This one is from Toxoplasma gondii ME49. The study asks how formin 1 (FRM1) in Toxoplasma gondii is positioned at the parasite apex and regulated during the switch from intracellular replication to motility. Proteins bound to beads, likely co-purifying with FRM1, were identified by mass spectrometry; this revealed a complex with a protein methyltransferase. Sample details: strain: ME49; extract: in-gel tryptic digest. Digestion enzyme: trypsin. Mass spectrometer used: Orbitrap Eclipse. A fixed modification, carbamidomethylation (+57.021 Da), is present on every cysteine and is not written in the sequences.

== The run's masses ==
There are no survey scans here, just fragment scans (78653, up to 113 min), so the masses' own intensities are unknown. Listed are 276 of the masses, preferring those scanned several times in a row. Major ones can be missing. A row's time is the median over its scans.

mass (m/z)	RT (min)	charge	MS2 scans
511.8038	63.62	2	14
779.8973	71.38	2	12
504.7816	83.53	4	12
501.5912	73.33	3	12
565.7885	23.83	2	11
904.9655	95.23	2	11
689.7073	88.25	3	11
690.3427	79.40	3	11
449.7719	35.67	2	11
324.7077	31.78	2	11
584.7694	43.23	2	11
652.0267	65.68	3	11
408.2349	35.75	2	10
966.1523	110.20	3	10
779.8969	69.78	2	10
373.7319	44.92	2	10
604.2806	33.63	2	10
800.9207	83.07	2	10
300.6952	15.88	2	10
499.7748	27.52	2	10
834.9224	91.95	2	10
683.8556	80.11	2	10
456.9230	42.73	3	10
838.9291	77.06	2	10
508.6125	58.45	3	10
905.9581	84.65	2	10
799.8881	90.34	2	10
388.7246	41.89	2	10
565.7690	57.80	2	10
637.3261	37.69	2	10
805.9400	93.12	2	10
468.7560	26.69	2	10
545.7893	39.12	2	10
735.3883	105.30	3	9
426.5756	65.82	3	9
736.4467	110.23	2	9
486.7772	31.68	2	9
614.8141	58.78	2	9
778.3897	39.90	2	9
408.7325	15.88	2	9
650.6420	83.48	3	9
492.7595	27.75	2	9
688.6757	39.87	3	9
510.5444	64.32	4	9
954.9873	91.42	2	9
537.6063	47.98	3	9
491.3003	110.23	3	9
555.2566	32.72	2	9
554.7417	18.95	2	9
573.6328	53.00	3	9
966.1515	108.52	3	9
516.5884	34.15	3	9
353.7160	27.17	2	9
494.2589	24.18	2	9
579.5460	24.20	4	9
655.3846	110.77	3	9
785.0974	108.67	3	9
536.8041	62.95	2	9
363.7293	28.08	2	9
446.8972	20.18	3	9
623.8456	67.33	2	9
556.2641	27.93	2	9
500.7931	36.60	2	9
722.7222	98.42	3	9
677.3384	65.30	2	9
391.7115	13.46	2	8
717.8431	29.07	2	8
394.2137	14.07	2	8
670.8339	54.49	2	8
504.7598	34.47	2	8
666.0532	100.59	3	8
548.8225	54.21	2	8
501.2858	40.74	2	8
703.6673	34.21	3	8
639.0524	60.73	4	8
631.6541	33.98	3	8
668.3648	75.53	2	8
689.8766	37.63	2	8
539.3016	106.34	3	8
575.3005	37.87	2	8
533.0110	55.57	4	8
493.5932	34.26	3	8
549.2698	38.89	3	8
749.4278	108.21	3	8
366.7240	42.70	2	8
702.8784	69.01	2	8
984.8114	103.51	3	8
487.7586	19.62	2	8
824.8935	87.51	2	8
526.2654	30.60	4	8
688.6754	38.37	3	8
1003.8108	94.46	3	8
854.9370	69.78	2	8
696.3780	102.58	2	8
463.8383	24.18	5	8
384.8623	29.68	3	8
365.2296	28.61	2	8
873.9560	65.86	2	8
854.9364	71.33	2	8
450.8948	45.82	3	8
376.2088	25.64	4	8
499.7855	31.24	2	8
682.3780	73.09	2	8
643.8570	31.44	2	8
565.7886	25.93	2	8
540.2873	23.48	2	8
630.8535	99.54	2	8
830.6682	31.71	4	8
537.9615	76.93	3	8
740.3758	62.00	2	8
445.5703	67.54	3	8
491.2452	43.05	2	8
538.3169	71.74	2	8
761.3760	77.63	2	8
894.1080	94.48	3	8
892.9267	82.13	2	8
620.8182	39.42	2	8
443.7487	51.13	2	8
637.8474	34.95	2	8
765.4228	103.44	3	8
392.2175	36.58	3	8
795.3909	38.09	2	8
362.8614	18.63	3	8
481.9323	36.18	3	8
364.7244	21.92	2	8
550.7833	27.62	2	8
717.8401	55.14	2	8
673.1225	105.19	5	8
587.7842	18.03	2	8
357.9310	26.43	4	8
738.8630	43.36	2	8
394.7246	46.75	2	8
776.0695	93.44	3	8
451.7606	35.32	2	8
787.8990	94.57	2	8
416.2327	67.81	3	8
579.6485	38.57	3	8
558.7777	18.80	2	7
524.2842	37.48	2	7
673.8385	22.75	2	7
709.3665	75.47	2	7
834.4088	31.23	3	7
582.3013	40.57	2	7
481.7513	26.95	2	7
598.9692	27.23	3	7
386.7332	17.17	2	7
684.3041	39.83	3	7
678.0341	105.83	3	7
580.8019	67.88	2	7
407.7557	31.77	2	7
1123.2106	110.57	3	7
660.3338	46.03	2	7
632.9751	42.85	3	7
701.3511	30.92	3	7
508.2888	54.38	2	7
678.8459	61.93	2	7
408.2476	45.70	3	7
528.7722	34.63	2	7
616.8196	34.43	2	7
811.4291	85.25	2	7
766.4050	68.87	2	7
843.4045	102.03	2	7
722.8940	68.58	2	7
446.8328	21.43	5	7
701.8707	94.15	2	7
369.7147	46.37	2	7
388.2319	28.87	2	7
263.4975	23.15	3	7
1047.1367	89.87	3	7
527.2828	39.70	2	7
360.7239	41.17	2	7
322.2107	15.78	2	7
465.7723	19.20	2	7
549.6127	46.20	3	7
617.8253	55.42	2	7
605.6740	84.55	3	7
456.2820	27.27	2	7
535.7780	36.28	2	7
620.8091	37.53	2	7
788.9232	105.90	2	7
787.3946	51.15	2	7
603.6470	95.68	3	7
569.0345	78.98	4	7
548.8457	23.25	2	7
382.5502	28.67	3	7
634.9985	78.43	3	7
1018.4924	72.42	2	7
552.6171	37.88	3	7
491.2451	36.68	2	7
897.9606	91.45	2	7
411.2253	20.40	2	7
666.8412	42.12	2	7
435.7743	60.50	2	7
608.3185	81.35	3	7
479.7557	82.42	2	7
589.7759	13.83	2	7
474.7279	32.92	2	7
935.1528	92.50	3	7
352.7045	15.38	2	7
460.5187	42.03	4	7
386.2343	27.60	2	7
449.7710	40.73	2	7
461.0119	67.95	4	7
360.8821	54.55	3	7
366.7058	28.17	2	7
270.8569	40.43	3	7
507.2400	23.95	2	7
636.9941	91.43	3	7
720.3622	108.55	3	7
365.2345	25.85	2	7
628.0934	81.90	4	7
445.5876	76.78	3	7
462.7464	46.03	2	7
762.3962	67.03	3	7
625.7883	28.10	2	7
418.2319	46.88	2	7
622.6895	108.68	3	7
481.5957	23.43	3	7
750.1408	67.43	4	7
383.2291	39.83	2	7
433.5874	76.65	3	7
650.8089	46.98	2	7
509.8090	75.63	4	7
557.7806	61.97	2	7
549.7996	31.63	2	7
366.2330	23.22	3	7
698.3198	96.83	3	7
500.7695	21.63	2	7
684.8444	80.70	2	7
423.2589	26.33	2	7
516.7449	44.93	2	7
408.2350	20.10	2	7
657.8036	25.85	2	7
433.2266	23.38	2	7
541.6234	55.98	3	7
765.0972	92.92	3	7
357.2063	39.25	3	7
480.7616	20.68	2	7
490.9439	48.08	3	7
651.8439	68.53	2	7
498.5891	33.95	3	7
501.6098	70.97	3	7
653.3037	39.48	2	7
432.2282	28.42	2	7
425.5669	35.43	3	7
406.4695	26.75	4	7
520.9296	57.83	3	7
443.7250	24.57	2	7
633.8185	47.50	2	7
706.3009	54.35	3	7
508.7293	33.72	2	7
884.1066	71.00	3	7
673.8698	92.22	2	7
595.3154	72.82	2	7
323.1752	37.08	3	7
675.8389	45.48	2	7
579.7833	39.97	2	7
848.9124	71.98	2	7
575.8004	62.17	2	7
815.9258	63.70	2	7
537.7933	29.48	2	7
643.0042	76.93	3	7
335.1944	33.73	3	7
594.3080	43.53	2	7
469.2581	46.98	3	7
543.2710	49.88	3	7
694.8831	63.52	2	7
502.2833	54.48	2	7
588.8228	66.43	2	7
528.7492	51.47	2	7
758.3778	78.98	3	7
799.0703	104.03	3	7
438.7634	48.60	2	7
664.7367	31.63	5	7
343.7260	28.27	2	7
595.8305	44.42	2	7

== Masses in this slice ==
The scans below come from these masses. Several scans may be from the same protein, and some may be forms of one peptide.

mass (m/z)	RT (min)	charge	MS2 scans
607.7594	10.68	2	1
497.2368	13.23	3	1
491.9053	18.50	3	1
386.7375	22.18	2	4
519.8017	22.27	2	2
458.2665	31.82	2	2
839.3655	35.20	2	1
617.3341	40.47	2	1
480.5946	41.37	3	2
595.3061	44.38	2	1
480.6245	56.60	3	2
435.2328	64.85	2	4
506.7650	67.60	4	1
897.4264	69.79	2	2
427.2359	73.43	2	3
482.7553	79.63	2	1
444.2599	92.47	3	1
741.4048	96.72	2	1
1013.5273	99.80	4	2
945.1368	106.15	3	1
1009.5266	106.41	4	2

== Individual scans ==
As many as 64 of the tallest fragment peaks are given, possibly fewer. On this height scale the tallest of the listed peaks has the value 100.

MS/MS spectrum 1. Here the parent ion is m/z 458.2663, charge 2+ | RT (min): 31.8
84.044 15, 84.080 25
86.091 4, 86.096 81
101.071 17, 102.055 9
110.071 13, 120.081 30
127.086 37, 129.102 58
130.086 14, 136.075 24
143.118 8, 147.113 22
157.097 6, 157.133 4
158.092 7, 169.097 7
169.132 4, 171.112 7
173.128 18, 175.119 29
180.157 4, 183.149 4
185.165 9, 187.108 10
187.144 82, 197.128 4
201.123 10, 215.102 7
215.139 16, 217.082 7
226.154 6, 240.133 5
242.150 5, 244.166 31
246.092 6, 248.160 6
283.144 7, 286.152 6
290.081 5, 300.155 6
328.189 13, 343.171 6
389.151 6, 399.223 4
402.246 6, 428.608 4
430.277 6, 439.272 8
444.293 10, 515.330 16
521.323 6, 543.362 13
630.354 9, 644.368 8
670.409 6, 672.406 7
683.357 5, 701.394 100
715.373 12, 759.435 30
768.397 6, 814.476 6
Suggested sequence: TLGEIVQR - 99%
Peak assignments: 701.394: y6, 187.144: a2, 86.096: imm(L/I), 244.166: a3, 175.119: y1, 101.071: imm(Q), 515.330: y4, 215.139: b2, 84.044: imm(E-H2O), 102.055: imm(E), 143.118: LG-CO internal, 644.368: y5, 158.092: y1-NH3, 171.112: LG internal, 300.155: LGE internal, 814.476: y7, 286.152: y2-NH3, 402.246: y3, 197.128: b2-H2O, 399.223: GEIV internal

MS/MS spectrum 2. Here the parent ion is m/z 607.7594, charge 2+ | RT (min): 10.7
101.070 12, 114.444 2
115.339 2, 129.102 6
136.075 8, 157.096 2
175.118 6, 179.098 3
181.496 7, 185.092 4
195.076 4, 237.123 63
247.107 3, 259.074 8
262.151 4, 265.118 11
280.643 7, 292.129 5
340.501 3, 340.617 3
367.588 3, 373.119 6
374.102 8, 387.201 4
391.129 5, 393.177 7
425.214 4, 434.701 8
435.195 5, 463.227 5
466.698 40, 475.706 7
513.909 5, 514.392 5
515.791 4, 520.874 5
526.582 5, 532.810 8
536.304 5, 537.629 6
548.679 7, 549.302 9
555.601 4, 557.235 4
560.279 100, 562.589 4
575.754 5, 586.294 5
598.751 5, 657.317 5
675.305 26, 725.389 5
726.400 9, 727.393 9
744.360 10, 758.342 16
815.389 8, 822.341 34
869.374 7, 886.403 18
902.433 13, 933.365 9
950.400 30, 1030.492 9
Suggested sequence: TYQM(ox)DPSNSR - 99%
Peak assignments: 560.279: y5, 237.123: a2, 466.698: y8-H2O²⁺, 822.341: y7, 950.400: y8, 675.305: y6, 886.403: y8-CH4SO, 758.342: y7-CH4SO, 101.070: imm(Q), 265.118: b2, 933.365: y8-NH3, 136.075: imm(Y), 393.177: b3, 475.706: y8²⁺, 280.643: y5²⁺, 175.118: y1, 463.227: y4, 391.129: QM(ox)D internal, 292.129: YQ internal, 598.751: precursor-H2O²⁺, 262.151: y2, 557.235: y9²⁺, 185.092: PS internal, 247.107: b2-H2O, 157.096: PS-CO internal

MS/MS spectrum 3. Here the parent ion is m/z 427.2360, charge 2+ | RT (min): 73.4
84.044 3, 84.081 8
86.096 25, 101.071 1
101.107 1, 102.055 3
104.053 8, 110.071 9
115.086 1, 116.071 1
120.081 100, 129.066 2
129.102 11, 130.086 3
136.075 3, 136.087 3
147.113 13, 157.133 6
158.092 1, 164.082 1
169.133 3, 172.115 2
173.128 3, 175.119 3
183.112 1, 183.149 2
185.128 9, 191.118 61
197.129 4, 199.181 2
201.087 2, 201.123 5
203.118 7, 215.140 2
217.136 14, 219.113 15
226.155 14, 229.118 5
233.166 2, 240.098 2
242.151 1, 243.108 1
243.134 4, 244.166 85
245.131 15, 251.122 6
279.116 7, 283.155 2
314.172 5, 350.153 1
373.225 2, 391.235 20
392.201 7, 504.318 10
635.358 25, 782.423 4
Suggested sequence: AFMLFPK - 99%
Peak assignments: 120.081: imm(F), 244.166: y2, 191.118: a2, 635.358: y5, 86.096: imm(L/I), 391.235: y3, 245.131: ML internal, 219.113: b2, 226.155: y2-H2O, 217.136: ML-CO internal, 147.113: y1, 129.102: y1-H2O, 504.318: y4, 104.053: imm(M), 84.081: imm(K-NH3), 279.116: FM internal, 392.201: FML internal, 251.122: FM-CO internal, 782.423: y6, 130.086: y1-NH3, 373.225: y3-H2O, 101.107: imm(K), 350.153: b3

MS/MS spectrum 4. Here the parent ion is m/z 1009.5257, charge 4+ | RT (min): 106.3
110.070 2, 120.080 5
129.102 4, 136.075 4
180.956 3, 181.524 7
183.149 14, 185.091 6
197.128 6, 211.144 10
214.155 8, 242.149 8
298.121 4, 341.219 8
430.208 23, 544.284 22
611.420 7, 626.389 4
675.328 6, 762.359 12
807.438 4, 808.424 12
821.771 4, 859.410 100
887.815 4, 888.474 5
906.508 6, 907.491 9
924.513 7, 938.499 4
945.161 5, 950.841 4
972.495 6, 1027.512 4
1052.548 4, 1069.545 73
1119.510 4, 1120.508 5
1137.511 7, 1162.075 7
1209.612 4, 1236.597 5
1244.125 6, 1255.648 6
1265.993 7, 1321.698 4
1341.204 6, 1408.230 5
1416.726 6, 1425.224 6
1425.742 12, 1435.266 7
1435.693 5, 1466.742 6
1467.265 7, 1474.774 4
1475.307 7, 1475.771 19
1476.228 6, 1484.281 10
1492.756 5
Suggested sequence: QLVQENLVKPSSLIYPLFVHDEETSVPIPSMPGQSR - 90%
Peak assignments: 859.410: y8, 1069.545: y10, 430.208: y8²⁺, 544.284: y5, 183.149: PL-CO internal, 1425.742: b25-NH3²⁺, 808.424: b7-NH3, 762.359: y7, 211.144: PL internal, 907.491: b8-NH3, 242.149: b2, 214.155: a2, 341.219: b3, 924.513: b8, 1162.075: y21²⁺, 972.495: y9, 906.508: b8-H2O, 675.328: y6, 1255.648: y12, 197.128: VP internal, 185.091: PS internal, 120.080: imm(F), 136.075: imm(Y), 1474.774: b26-H2O²⁺, 807.438: b7-H2O, 110.070: imm(H)

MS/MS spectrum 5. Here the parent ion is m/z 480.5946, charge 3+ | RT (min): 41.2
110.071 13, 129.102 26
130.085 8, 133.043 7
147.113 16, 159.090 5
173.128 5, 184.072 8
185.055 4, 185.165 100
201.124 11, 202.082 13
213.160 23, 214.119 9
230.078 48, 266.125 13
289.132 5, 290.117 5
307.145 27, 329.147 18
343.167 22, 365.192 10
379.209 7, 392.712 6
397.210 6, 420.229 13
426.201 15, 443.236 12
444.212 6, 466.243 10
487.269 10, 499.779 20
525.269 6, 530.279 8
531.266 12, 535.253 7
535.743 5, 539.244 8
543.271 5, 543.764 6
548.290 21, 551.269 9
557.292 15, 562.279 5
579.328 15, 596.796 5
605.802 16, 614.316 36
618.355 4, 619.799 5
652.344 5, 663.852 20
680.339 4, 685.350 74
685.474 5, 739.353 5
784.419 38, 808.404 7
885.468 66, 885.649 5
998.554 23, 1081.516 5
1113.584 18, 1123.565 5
Suggested sequence: IVNDLTVHQLCK - 99%
Peak assignments: 185.165: a2, 685.350: y5, 885.468: y7, 230.078: ND internal, 784.419: y6, 614.316: y10²⁺, 307.145: y2, 129.102: y1-H2O, 213.160: b2, 998.554: y8, 548.290: y4, 663.852: y11²⁺, 499.779: y8²⁺, 1113.584: y9, 329.147: VND internal, 147.113: y1, 605.802: y10-NH3²⁺, 557.292: y9²⁺, 420.229: y3, 202.082: ND-CO internal, 110.071: imm(H), 266.125: HQ internal, 443.236: y7²⁺, 531.266: y4-NH3, 201.124: TV internal, 466.243: TVHQ internal, 214.119: VN internal, 539.244: HQLC internal, 130.085: y1-NH3, 530.279: y4-H2O, 379.209: HQL internal, 133.043: imm(C(cam)), 444.212: NDLT internal, 392.712: y6²⁺, 289.132: y2-H2O, 290.117: y2-NH3, 173.128: TV-CO internal

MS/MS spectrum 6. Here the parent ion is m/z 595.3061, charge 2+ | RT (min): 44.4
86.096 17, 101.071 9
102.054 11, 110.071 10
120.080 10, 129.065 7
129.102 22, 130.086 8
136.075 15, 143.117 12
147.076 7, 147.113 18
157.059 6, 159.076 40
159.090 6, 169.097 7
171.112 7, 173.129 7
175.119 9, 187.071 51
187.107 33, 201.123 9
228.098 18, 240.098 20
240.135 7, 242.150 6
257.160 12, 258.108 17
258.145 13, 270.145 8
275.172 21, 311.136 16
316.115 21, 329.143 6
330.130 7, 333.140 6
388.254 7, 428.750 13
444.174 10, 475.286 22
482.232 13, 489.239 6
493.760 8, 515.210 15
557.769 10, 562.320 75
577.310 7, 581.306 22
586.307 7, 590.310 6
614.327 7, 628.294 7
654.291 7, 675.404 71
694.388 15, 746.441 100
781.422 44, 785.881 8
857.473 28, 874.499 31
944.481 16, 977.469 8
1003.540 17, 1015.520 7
Suggested sequence: DAEQALSSIQK - 99%
Peak assignments: 746.441: y7, 562.320: y5, 675.404: y6, 187.071: b2, 159.076: a2, 874.499: y8, 857.473: y8-NH3, 475.286: y4, 129.102: y1-H2O, 316.115: b3, 275.172: y2, 240.098: EQ-H2O internal, 147.113: y1, 86.096: imm(L/I), 258.108: EQ internal, 1003.540: y9, 515.210: b5, 258.145: y2-NH3, 428.750: y8-H2O²⁺, 257.160: y2-H2O, 102.054: imm(E), 444.174: b4, 101.071: imm(Q), 201.123: LS internal, 130.086: y1-NH3, 493.760: y9-NH3²⁺, 388.254: y3, 586.307: precursor-H2O²⁺, 628.294: b6, 173.129: LS-CO internal, 242.150: IQ internal

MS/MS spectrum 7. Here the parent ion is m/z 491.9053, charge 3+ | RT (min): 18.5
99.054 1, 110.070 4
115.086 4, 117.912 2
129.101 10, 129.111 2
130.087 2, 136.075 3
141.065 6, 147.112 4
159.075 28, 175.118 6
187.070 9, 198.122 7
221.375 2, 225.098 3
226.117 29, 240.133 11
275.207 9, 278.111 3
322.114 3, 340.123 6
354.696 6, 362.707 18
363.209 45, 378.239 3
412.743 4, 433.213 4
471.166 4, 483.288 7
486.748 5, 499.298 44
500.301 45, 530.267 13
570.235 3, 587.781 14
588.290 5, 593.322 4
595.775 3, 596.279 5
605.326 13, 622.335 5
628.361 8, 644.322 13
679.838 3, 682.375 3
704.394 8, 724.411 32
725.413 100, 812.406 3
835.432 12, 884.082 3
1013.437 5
Suggested sequence: DALDSHMVGGTDKK - 99%
Peak assignments: 159.075: a2, 587.781: y11²⁺, 530.267: y10²⁺, 605.326: y6, 644.322: y12²⁺, 835.432: y8, 129.101: y1-H2O, 275.207: y2, 187.070: b2, 704.394: y7, 340.123: DSH internal, 486.748: y9²⁺, 588.290: y6-NH3, 471.166: DSHM internal, 110.070: imm(H), 147.112: y1, 679.838: y13²⁺, 322.114: DSH-H2O internal, 130.087: y1-NH3

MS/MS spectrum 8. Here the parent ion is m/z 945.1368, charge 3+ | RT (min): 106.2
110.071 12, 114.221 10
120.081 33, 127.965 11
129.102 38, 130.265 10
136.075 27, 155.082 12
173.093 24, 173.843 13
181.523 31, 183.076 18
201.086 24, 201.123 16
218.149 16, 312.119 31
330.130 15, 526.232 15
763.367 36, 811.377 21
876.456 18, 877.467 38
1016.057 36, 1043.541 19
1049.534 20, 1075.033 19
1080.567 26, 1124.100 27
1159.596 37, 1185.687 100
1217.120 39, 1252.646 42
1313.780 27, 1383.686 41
Suggested sequence: EAEADASEGADMLMVKPGLPYLDVLAK - 90%
Peak assignments: 1185.687: y11, 1252.646: y24²⁺, 1217.120: y23²⁺, 129.102: y1-H2O, 1159.596: y22²⁺, 1016.057: y19²⁺, 312.119: b3-H2O, 1313.780: y12, 1124.100: y21²⁺, 136.075: imm(Y), 1080.567: y20²⁺, 201.086: b2, 173.093: a2, 183.076: b2-H2O, 201.123: y2-NH3, 218.149: y2, 330.130: b3, 155.082: PG internal

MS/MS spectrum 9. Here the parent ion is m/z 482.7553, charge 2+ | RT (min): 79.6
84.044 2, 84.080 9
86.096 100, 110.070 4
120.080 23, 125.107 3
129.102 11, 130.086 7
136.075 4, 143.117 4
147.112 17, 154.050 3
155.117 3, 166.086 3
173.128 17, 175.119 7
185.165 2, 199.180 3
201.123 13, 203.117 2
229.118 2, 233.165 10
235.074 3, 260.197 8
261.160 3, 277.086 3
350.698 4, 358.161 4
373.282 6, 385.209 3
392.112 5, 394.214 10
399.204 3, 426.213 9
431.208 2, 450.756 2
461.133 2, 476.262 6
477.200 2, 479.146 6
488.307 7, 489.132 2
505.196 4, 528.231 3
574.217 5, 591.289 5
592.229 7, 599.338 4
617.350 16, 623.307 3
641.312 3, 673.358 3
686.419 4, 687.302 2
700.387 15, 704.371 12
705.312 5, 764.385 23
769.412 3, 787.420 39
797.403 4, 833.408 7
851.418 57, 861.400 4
Suggested sequence: LSM(ox)EDLLK - 99%
Peak assignments: 86.096: imm(L/I), 851.418: y7, 787.420: y7-CH4SO, 764.385: y6, 173.128: a2, 147.112: y1, 617.350: y5, 700.387: y6-CH4SO, 201.123: b2, 129.102: y1-H2O, 394.214: y7-CH4SO²⁺, 84.080: imm(K-NH3), 426.213: y7²⁺, 260.197: y2, 488.307: y4, 130.086: y1-NH3, 833.408: y7-H2O, 592.229: b5, 373.282: y3, 479.146: SM(ox)ED internal, 574.217: b5-H2O, 705.312: b6, 392.112: M(ox)ED internal, 599.338: y5-H2O, 505.196: M(ox)EDL internal, 358.161: EDL internal, 235.074: SM(ox) internal, 528.231: b5-CH4SO, 641.312: b6-CH4SO, 277.086: M(ox)E internal, 229.118: DL internal, 687.302: b6-H2O, 477.200: b4, 450.756: precursor-CH4SO²⁺, 84.044: imm(E-H2O)

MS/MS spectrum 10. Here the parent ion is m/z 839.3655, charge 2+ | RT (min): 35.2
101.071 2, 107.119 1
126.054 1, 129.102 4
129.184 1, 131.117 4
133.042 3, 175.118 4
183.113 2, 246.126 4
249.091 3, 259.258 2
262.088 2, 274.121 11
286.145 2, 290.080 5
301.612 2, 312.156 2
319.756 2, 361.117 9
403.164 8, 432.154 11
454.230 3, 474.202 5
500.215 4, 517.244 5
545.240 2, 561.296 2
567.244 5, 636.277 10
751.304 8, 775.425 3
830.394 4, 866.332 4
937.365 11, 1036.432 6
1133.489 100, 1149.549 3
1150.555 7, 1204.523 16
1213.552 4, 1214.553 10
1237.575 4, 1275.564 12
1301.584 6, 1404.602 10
Suggested sequence: LCEAAPVADDTACER - 99%
Peak assignments: 1133.489: y10, 1204.523: y11, 1275.564: y12, 432.154: CEAA internal, 937.365: y8, 274.121: b2, 1404.602: y13, 636.277: y5, 361.117: CEA internal, 751.304: y6, 403.164: b3, 1036.432: y9, 567.244: y10²⁺, 474.202: b4, 517.244: a5, 290.080: CE internal, 866.332: y7, 175.118: y1, 246.126: a2, 133.042: imm(C(cam)), 545.240: b5

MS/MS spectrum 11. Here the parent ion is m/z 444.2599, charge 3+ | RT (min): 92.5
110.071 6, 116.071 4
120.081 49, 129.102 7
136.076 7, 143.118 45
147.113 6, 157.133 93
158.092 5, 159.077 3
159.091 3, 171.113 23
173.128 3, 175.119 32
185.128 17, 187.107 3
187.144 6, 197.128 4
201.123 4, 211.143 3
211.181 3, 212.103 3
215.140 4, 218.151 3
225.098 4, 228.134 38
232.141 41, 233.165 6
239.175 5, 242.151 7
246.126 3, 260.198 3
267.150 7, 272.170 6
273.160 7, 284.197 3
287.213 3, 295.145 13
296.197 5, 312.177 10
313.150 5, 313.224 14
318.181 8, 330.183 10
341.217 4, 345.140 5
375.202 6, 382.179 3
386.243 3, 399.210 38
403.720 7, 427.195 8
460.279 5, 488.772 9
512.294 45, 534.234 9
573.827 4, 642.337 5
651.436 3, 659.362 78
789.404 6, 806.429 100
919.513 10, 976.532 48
Suggested sequence: AIGLGLFFLSHR - 99%
Peak assignments: 806.429: y6, 157.133: a2, 659.362: y5, 120.081: imm(F), 976.532: y8, 143.118: IG-CO internal, 512.294: y4, 228.134: GLG internal, 399.210: y3, 175.119: y1, 171.113: IG internal, 185.128: b2, 295.145: FF internal, 330.183: y5²⁺, 312.177: y2, 919.513: y7, 488.772: y8²⁺, 318.181: GLF internal, 403.720: y6²⁺, 267.150: FF-CO internal, 242.151: b3, 110.071: imm(H), 789.404: y6-NH3, 642.337: y5-NH3, 158.092: y1-NH3, 201.123: LS internal, 573.827: y10²⁺, 225.098: SH internal, 341.217: IGLG internal, 284.197: IGL internal, 173.128: LS-CO internal, 382.179: y3-NH3

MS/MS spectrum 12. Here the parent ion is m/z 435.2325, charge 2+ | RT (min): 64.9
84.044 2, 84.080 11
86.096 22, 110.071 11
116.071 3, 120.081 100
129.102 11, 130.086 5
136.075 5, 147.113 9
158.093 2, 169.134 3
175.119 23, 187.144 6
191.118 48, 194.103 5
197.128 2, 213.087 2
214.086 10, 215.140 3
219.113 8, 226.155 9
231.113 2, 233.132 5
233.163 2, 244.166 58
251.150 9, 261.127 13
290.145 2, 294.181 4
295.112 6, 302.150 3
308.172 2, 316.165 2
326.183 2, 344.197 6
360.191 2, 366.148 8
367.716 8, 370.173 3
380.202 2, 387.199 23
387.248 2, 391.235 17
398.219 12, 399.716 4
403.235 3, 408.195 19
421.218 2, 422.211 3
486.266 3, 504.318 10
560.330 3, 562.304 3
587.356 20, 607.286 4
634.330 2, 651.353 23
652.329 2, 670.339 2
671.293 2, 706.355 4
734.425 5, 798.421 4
Against scan 3, this peptide measures about 15.99 Da heavier. Shared peaks include scan 3's b2, y1, y2, y3 and y4. Shifted by that mass: that scan's b3 to 366.148, y5 to 651.353, y6 to 798.421.
Suggested sequence: AFM(ox)LFPK - 99%
Peak assignments: 120.081: imm(F), 244.166: y2, 191.118: a2, 651.353: y5, 86.096: imm(L/I), 587.356: y5-CH4SO, 408.195: FM(ox)L internal, 391.235: y3, 261.127: M(ox)L internal, 129.102: y1-H2O, 84.080: imm(K-NH3), 504.318: y4, 147.113: y1, 226.155: y2-H2O, 219.113: b2, 367.716: y6-CH4SO²⁺, 366.148: b3, 295.112: FM(ox) internal, 233.132: M(ox)L-CO internal, 130.086: y1-NH3, 734.425: y6-CH4SO, 399.716: y6²⁺, 294.181: y5-CH4SO²⁺, 798.421: y6, 403.235: precursor-CH4SO²⁺, 562.304: b5-CH4SO, 302.150: b3-CH4SO, 326.183: y5²⁺, 634.330: y5-NH3

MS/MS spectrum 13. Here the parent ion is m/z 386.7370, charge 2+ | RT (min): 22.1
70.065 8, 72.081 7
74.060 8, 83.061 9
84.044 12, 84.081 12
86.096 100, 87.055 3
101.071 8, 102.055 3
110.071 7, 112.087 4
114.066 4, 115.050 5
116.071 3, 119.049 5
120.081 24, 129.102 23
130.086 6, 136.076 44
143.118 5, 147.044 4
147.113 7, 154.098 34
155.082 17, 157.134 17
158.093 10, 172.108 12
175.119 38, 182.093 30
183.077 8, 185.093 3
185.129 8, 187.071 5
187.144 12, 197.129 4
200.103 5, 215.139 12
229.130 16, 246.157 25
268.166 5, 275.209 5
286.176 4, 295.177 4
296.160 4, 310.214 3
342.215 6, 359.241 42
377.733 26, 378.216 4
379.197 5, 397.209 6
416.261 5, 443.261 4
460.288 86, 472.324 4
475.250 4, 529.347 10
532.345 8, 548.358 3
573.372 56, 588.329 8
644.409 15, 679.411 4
Suggested sequence: QAITLAR - 99%
Peak assignments: 86.096: imm(L/I), 460.288: y4, 573.372: y5, 359.241: y3, 175.119: y1, 182.093: b2-H2O, 377.733: precursor-H2O²⁺, 246.157: y2, 157.134: AI-CO internal, 229.130: y2-NH3, 644.409: y6, 172.108: a2, 187.144: IT-CO internal, 84.044: imm(Q-NH3), 215.139: IT internal, 158.093: y1-NH3, 101.071: a1, 185.129: AI internal, 183.077: b2-NH3, 74.060: imm(T), 397.209: b4-NH3, 342.215: y3-NH3, 268.166: AIT-H2O internal, 200.103: b2, 295.177: b3-H2O, 443.261: y4-NH3, 286.176: AIT internal, 112.087: imm(R-NH3), 296.160: b3-NH3, 197.129: IT-H2O internal

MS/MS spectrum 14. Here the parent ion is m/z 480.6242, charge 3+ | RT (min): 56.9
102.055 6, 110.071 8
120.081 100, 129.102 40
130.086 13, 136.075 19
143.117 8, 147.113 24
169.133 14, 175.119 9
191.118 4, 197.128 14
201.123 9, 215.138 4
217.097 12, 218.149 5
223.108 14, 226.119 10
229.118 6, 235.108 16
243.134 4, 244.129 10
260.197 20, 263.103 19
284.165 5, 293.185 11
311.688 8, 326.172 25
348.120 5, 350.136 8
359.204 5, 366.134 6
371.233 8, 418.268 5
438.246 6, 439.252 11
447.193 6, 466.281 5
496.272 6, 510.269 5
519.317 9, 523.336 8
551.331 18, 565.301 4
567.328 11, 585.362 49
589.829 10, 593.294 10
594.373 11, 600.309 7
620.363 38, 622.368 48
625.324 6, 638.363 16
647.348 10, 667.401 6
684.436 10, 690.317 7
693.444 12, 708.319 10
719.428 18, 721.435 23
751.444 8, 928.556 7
Suggested sequence: RPPSLAVVTTSLAK - 99%
Peak assignments: 622.368: b6, 129.102: y1-H2O, 620.363: y6, 147.113: y1, 721.435: b7, 719.428: y7, 551.331: b5, 130.086: y1-NH3, 693.444: a7, 594.373: a6, 201.123: y2-NH3, 519.317: y5, 311.688: b6²⁺, 523.336: a5, 438.246: b4, 418.268: y4, 218.149: y2

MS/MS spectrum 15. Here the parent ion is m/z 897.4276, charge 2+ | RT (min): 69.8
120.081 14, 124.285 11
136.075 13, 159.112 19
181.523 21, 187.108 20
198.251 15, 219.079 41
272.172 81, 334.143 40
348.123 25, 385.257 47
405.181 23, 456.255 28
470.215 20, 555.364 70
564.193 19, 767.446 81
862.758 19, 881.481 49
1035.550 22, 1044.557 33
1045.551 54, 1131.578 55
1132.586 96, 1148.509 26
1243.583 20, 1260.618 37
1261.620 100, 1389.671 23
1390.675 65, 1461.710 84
Suggested sequence: SVM(ox)AEESYNPDGLLPR - 99%
Peak assignments: 767.446: y7, 272.172: y2, 555.364: y5, 1131.578: y10, 881.481: y8, 385.257: y3, 219.079: M(ox)A internal, 334.143: b3, 1260.618: y11, 1044.557: y9, 348.123: M(ox)AE internal, 1389.671: y12, 405.181: b4, 1243.583: y11-NH3, 187.108: b2, 159.112: a2, 136.075: imm(Y)

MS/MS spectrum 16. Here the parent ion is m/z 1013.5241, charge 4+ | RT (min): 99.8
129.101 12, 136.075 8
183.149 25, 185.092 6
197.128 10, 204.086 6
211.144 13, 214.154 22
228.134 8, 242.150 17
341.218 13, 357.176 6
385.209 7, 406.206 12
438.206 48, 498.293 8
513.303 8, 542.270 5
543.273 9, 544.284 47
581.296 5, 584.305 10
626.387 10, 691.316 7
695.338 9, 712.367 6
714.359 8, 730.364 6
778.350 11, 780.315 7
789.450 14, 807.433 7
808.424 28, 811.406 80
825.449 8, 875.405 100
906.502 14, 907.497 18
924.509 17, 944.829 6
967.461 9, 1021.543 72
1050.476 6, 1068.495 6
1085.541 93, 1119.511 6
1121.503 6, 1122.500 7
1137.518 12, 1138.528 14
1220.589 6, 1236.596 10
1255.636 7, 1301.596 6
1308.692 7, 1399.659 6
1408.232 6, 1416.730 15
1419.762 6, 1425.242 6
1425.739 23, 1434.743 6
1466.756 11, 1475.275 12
Against scan 4, the neutral mass is about 15.99 Da heavier. The peaks in common include that scan's b2, b3, b8 and y5. Moved by the same mass, divided by the ion's charge: that scan's y6 to 691.316, y7 to 778.350, y8 to 875.405, y8²⁺ to 438.206, y10 to 1085.541.
Suggested sequence: QLVQENLVKPSSLIYPLFVHDEETSVPIPSM(ox)PGQSR - 90%
Peak assignments: 875.405: y8, 1085.541: y10, 811.406: y8-CH4SO, 1021.543: y10-CH4SO, 438.206: y8²⁺, 544.284: y5, 808.424: b7-NH3, 183.149: PL-CO internal, 1425.739: b25-NH3²⁺, 214.154: a2, 242.150: b2, 924.509: b8, 906.502: b8-H2O, 341.218: b3, 211.144: PL internal, 1475.275: b26-NH3²⁺, 406.206: y8-CH4SO²⁺, 778.350: y7, 197.128: VP internal, 695.338: b6-NH3, 543.273: y10²⁺, 228.134: VQ internal, 825.449: b7, 498.293: PSSLI internal, 136.075: imm(Y), 691.316: y6, 385.209: PSSL internal, 807.433: b7-H2O, 1308.692: y13-CH4SO, 185.092: PS internal, 357.176: VQE internal, 712.367: b6, 1425.242: b25-H2O²⁺, 581.296: b5-NH3

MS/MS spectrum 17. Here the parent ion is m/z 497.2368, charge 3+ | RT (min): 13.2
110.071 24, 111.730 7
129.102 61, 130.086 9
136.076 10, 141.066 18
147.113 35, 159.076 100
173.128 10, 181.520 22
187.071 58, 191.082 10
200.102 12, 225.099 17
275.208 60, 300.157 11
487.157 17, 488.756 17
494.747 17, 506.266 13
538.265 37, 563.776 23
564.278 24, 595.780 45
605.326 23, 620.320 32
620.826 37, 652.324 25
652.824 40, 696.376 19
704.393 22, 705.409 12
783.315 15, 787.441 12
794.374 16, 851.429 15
Compared with scan 7, the neutral mass is about 15.99 Da heavier. Shared peaks include that scan's b2, y1, y2, y6 and y7. Shifted by that mass, divided by the ion's charge: scan 7's y8 to 851.429, y9²⁺ to 494.747, y10²⁺ to 538.265, y11²⁺ to 595.780, y12²⁺ to 652.324.
Suggested sequence: DALDSHM(ox)VGGTDKK - 99%
Peak assignments: 159.076: a2, 129.102: y1-H2O, 275.208: y2, 187.071: b2, 595.780: y11²⁺, 652.824: y12²⁺ 13C, 620.826: y12-CH4SO²⁺ 13C, 538.265: y10²⁺, 147.113: y1, 620.320: y12-CH4SO²⁺, 652.324: y12²⁺, 564.278: y11-CH4SO²⁺ 13C, 110.071: imm(H), 563.776: y11-CH4SO²⁺, 605.326: y6, 704.393: y7, 494.747: y9²⁺, 225.099: SH internal, 851.429: y8, 506.266: y10-CH4SO²⁺, 300.157: b3, 130.086: y1-NH3

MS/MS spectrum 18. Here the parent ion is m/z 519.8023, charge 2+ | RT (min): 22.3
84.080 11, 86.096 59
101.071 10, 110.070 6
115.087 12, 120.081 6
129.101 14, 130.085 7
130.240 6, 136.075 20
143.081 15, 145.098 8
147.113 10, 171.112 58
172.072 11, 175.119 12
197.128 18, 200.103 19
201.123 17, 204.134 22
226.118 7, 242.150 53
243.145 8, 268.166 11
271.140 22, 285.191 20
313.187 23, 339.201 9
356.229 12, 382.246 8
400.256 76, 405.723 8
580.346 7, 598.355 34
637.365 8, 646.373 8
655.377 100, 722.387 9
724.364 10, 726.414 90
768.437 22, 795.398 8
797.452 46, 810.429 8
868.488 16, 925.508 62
Suggested sequence: LGAAAGPTPVGK - 99%
Peak assignments: 655.377: y7, 726.414: y8, 400.256: y4, 925.508: y11, 86.096: imm(L/I), 171.112: b2, 242.150: b3, 797.452: y9, 598.355: y6, 313.187: b4, 271.140: GAAA internal, 204.134: y2, 285.191: y3-H2O, 200.103: GAA internal, 197.128: PV internal, 868.488: y10, 143.081: AA internal, 129.101: y1-H2O, 115.087: AA-CO internal, 84.080: imm(K-NH3), 147.113: y1, 382.246: y4-H2O, 637.365: y7-H2O, 130.085: y1-NH3, 226.118: AGP internal, 580.346: y6-H2O

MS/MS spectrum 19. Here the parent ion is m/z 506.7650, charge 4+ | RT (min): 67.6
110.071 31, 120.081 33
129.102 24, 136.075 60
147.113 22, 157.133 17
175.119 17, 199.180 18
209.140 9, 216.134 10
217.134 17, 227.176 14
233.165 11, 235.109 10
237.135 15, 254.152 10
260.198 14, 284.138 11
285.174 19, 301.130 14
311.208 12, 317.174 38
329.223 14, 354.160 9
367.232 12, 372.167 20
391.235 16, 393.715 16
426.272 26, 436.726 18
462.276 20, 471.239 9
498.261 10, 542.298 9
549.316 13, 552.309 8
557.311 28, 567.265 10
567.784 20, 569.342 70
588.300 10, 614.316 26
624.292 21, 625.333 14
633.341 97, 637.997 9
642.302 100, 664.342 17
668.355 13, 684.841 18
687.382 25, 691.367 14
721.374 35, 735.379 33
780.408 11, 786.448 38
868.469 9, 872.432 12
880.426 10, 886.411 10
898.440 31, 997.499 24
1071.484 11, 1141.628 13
Suggested sequence: SKLPMVAYHVSGEYAMLK - 99%
Peak assignments: 136.075: imm(Y), 110.071: imm(H), 898.440: y8, 557.311: b5, 426.272: b4, 997.499: y9, 129.102: y1-H2O, 147.113: y1, 462.276: y4, 372.167: AYH internal, 567.784: y10²⁺, 684.841: y12²⁺, 391.235: y3, 260.198: y2, 625.333: y5, 329.223: b3, 311.208: b3-H2O, 216.134: b2, 880.426: y8-H2O

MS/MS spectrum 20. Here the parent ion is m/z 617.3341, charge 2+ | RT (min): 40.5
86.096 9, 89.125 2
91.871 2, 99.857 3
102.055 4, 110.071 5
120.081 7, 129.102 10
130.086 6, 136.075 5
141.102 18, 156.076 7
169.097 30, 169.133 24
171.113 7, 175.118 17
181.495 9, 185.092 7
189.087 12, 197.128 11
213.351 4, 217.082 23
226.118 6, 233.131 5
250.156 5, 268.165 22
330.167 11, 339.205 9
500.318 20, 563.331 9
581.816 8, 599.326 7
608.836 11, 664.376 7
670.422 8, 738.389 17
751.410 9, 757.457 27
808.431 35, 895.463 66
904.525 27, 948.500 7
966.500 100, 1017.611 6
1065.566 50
Suggested sequence: APVASGSTAFAVR - 99%
Peak assignments: 966.500: y10, 895.463: y9, 1065.566: y11, 808.431: y8, 169.097: b2, 169.133: PV-CO internal, 268.165: b3, 141.102: a2, 175.118: y1, 189.087: ST internal, 197.128: PV internal, 339.205: b4, 563.331: y5, 751.410: y7, 581.816: y12²⁺, 120.081: imm(F), 664.376: y6, 171.113: VA internal, 250.156: b3-H2O

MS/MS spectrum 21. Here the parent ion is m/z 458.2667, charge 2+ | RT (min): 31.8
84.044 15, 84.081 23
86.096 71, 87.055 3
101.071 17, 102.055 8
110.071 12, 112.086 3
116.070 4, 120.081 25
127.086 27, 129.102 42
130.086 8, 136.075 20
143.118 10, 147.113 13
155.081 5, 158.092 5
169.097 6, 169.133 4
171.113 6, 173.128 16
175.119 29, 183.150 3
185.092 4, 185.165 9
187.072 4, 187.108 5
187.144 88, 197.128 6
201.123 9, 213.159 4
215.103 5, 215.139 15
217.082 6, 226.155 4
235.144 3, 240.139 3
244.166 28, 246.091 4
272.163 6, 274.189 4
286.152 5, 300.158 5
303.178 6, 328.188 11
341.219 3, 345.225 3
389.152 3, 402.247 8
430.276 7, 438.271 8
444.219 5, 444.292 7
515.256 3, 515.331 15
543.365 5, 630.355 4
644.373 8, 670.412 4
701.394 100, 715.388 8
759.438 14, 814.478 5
Same precursor as scan 1 and at about the same time. Recurring here: scan 1's b2, y1, y3, y4, y5, y6 and y7.
Suggested sequence: TLGEIVQR - 99%
Peak assignments: 701.394: y6, 187.144: a2, 86.096: imm(L/I), 175.119: y1, 244.166: a3, 101.071: imm(Q), 84.044: imm(E-H2O), 515.331: y4, 215.139: b2, 143.118: LG-CO internal, 185.165: IV-CO internal, 402.247: y3, 644.373: y5, 102.055: imm(E), 272.163: b3, 171.113: LG internal, 303.178: y2, 197.128: b2-H2O, 300.158: LGE internal, 286.152: y2-NH3, 814.478: y7, 158.092: y1-NH3, 213.159: IV internal, 187.072: GE internal, 112.086: imm(R-NH3), 341.219: IVQ internal

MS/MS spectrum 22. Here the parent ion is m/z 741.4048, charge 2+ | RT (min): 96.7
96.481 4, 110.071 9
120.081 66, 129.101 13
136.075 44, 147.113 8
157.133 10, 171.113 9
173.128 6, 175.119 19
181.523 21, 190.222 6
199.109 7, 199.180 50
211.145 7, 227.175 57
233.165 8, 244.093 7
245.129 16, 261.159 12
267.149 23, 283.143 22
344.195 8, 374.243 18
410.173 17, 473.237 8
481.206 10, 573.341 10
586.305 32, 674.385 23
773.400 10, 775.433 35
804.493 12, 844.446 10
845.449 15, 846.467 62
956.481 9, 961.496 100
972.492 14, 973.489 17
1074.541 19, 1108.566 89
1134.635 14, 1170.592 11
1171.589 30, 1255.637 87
Suggested sequence: LLFFDATTGELVR - 99%
Peak assignments: 961.496: y9, 1108.566: y10, 1255.637: y11, 120.081: imm(F), 846.467: y8, 227.175: b2, 199.180: a2, 775.433: y7, 674.385: y6, 175.119: y1, 374.243: b3, 410.173: FFD internal, 261.159: LF internal, 573.341: y5, 481.206: FFDA internal, 233.165: LF-CO internal

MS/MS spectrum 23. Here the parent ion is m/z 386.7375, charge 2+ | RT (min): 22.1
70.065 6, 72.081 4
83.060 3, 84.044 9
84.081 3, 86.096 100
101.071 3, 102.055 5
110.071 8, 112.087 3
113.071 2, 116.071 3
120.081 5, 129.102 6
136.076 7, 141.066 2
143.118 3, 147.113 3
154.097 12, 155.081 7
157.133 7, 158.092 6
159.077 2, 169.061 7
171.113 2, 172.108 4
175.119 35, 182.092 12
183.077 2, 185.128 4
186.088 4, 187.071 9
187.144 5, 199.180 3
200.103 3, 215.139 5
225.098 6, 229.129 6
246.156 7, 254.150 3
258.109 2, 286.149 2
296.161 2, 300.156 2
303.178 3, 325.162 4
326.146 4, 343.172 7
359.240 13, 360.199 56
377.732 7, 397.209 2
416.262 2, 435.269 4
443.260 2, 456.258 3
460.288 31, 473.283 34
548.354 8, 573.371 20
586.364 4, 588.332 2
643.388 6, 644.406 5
Same precursor as scan 13 and at about the same time. The peaks in common include scan 13's b2, y1, y2, y3, y4, y5 and y6.
Suggested sequence: QAITLAR - 99%
Peak assignments: 86.096: imm(L/I), 175.119: y1, 460.288: y4, 573.371: y5, 359.240: y3, 182.092: b2-H2O, 84.044: imm(Q-NH3), 377.732: precursor-H2O²⁺, 246.156: y2, 157.133: AI-CO internal, 158.092: y1-NH3, 229.129: y2-NH3, 644.406: y6, 187.144: IT-CO internal, 215.139: IT internal, 172.108: a2, 185.128: AI internal, 101.071: a1, 112.087: imm(R-NH3), 200.103: b2, 443.260: y4-NH3, 397.209: b4-NH3, 183.077: b2-NH3, 296.161: b3-NH3
Probable co-eluting peptide: DALIGQR (2+), giving 187.071: b2, 300.156: b3, 303.178: y2, 360.199: y3, 473.283: y4, 586.364: y5

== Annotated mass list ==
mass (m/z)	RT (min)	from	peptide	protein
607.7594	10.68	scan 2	TYQM(ox)DPSNSR	PBGS
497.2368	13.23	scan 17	DALDSHM(ox)VGGTDKK	PBGS
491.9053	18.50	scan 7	DALDSHMVGGTDKK	PBGS
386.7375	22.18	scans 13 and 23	QAITLAR	PBGS
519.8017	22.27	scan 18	LGAAAGPTPVGK	PBGS
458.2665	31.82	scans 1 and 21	TLGEIVQR	WD domain, G-beta repeat-containing protein (A0A125YWZ7)
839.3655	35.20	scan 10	LCEAAPVADDTACER	Optic atrophy 3 protein (Opa3) protein (A0A125YG82)
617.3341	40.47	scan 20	APVASGSTAFAVR	WD domain, G-beta repeat-containing protein (A0A125YWZ7)
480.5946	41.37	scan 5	IVNDLTVHQLCK	PBGS
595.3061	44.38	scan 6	DAEQALSSIQK	Uncharacterized protein (S8F7L1)
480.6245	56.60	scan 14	RPPSLAVVTTSLAK	Uncharacterized protein (S8F7L1)
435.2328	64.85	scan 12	AFM(ox)LFPK	PBGS
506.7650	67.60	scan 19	SKLPMVAYHVSGEYAMLK	PBGS
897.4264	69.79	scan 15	SVM(ox)AEESYNPDGLLPR	PBGS
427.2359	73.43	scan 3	AFMLFPK	PBGS
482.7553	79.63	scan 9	LSM(ox)EDLLK	PBGS
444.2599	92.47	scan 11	AIGLGLFFLSHR	Uncharacterized protein (S8F7L1)
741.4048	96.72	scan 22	LLFFDATTGELVR	WD domain, G-beta repeat-containing protein (A0A125YWZ7)
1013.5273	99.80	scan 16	QLVQENLVKPSSLIYPLFVHDEETSVPIPSM(ox)PGQSR	PBGS
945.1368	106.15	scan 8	EAEADASEGADMLMVKPGLPYLDVLAK	PBGS
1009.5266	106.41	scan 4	QLVQENLVKPSSLIYPLFVHDEETSVPIPSMPGQSR	PBGS

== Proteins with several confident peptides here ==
- Scans 1, 20, 21 and 22: 3 peptides of WD domain, G-beta repeat-containing protein (TGME49_255870, A0A125YWZ7). These scans cover residues 344-356, 555-567 and 633-640 of its 845 residues.
- Scans 2, 3, 4, 5, 7, 8, 9, 12, 13, 15, 16, 17, 18, 19 and 23: 11 peptides of Delta-aminolevulinic acid dehydratase (PBGS, S8F7E9). These scans cover residues 221-232, 336-379, 391-397, 404-419, 458-476, 526-549, 554-580 and 585-602 of its 658 residues.
- Scans 6, 11 and 14: 3 peptides of Uncharacterized protein (TGME49_253350, S8F7L1). These scans cover residues 491-502, 527-540 and 674-684 of its 811 residues.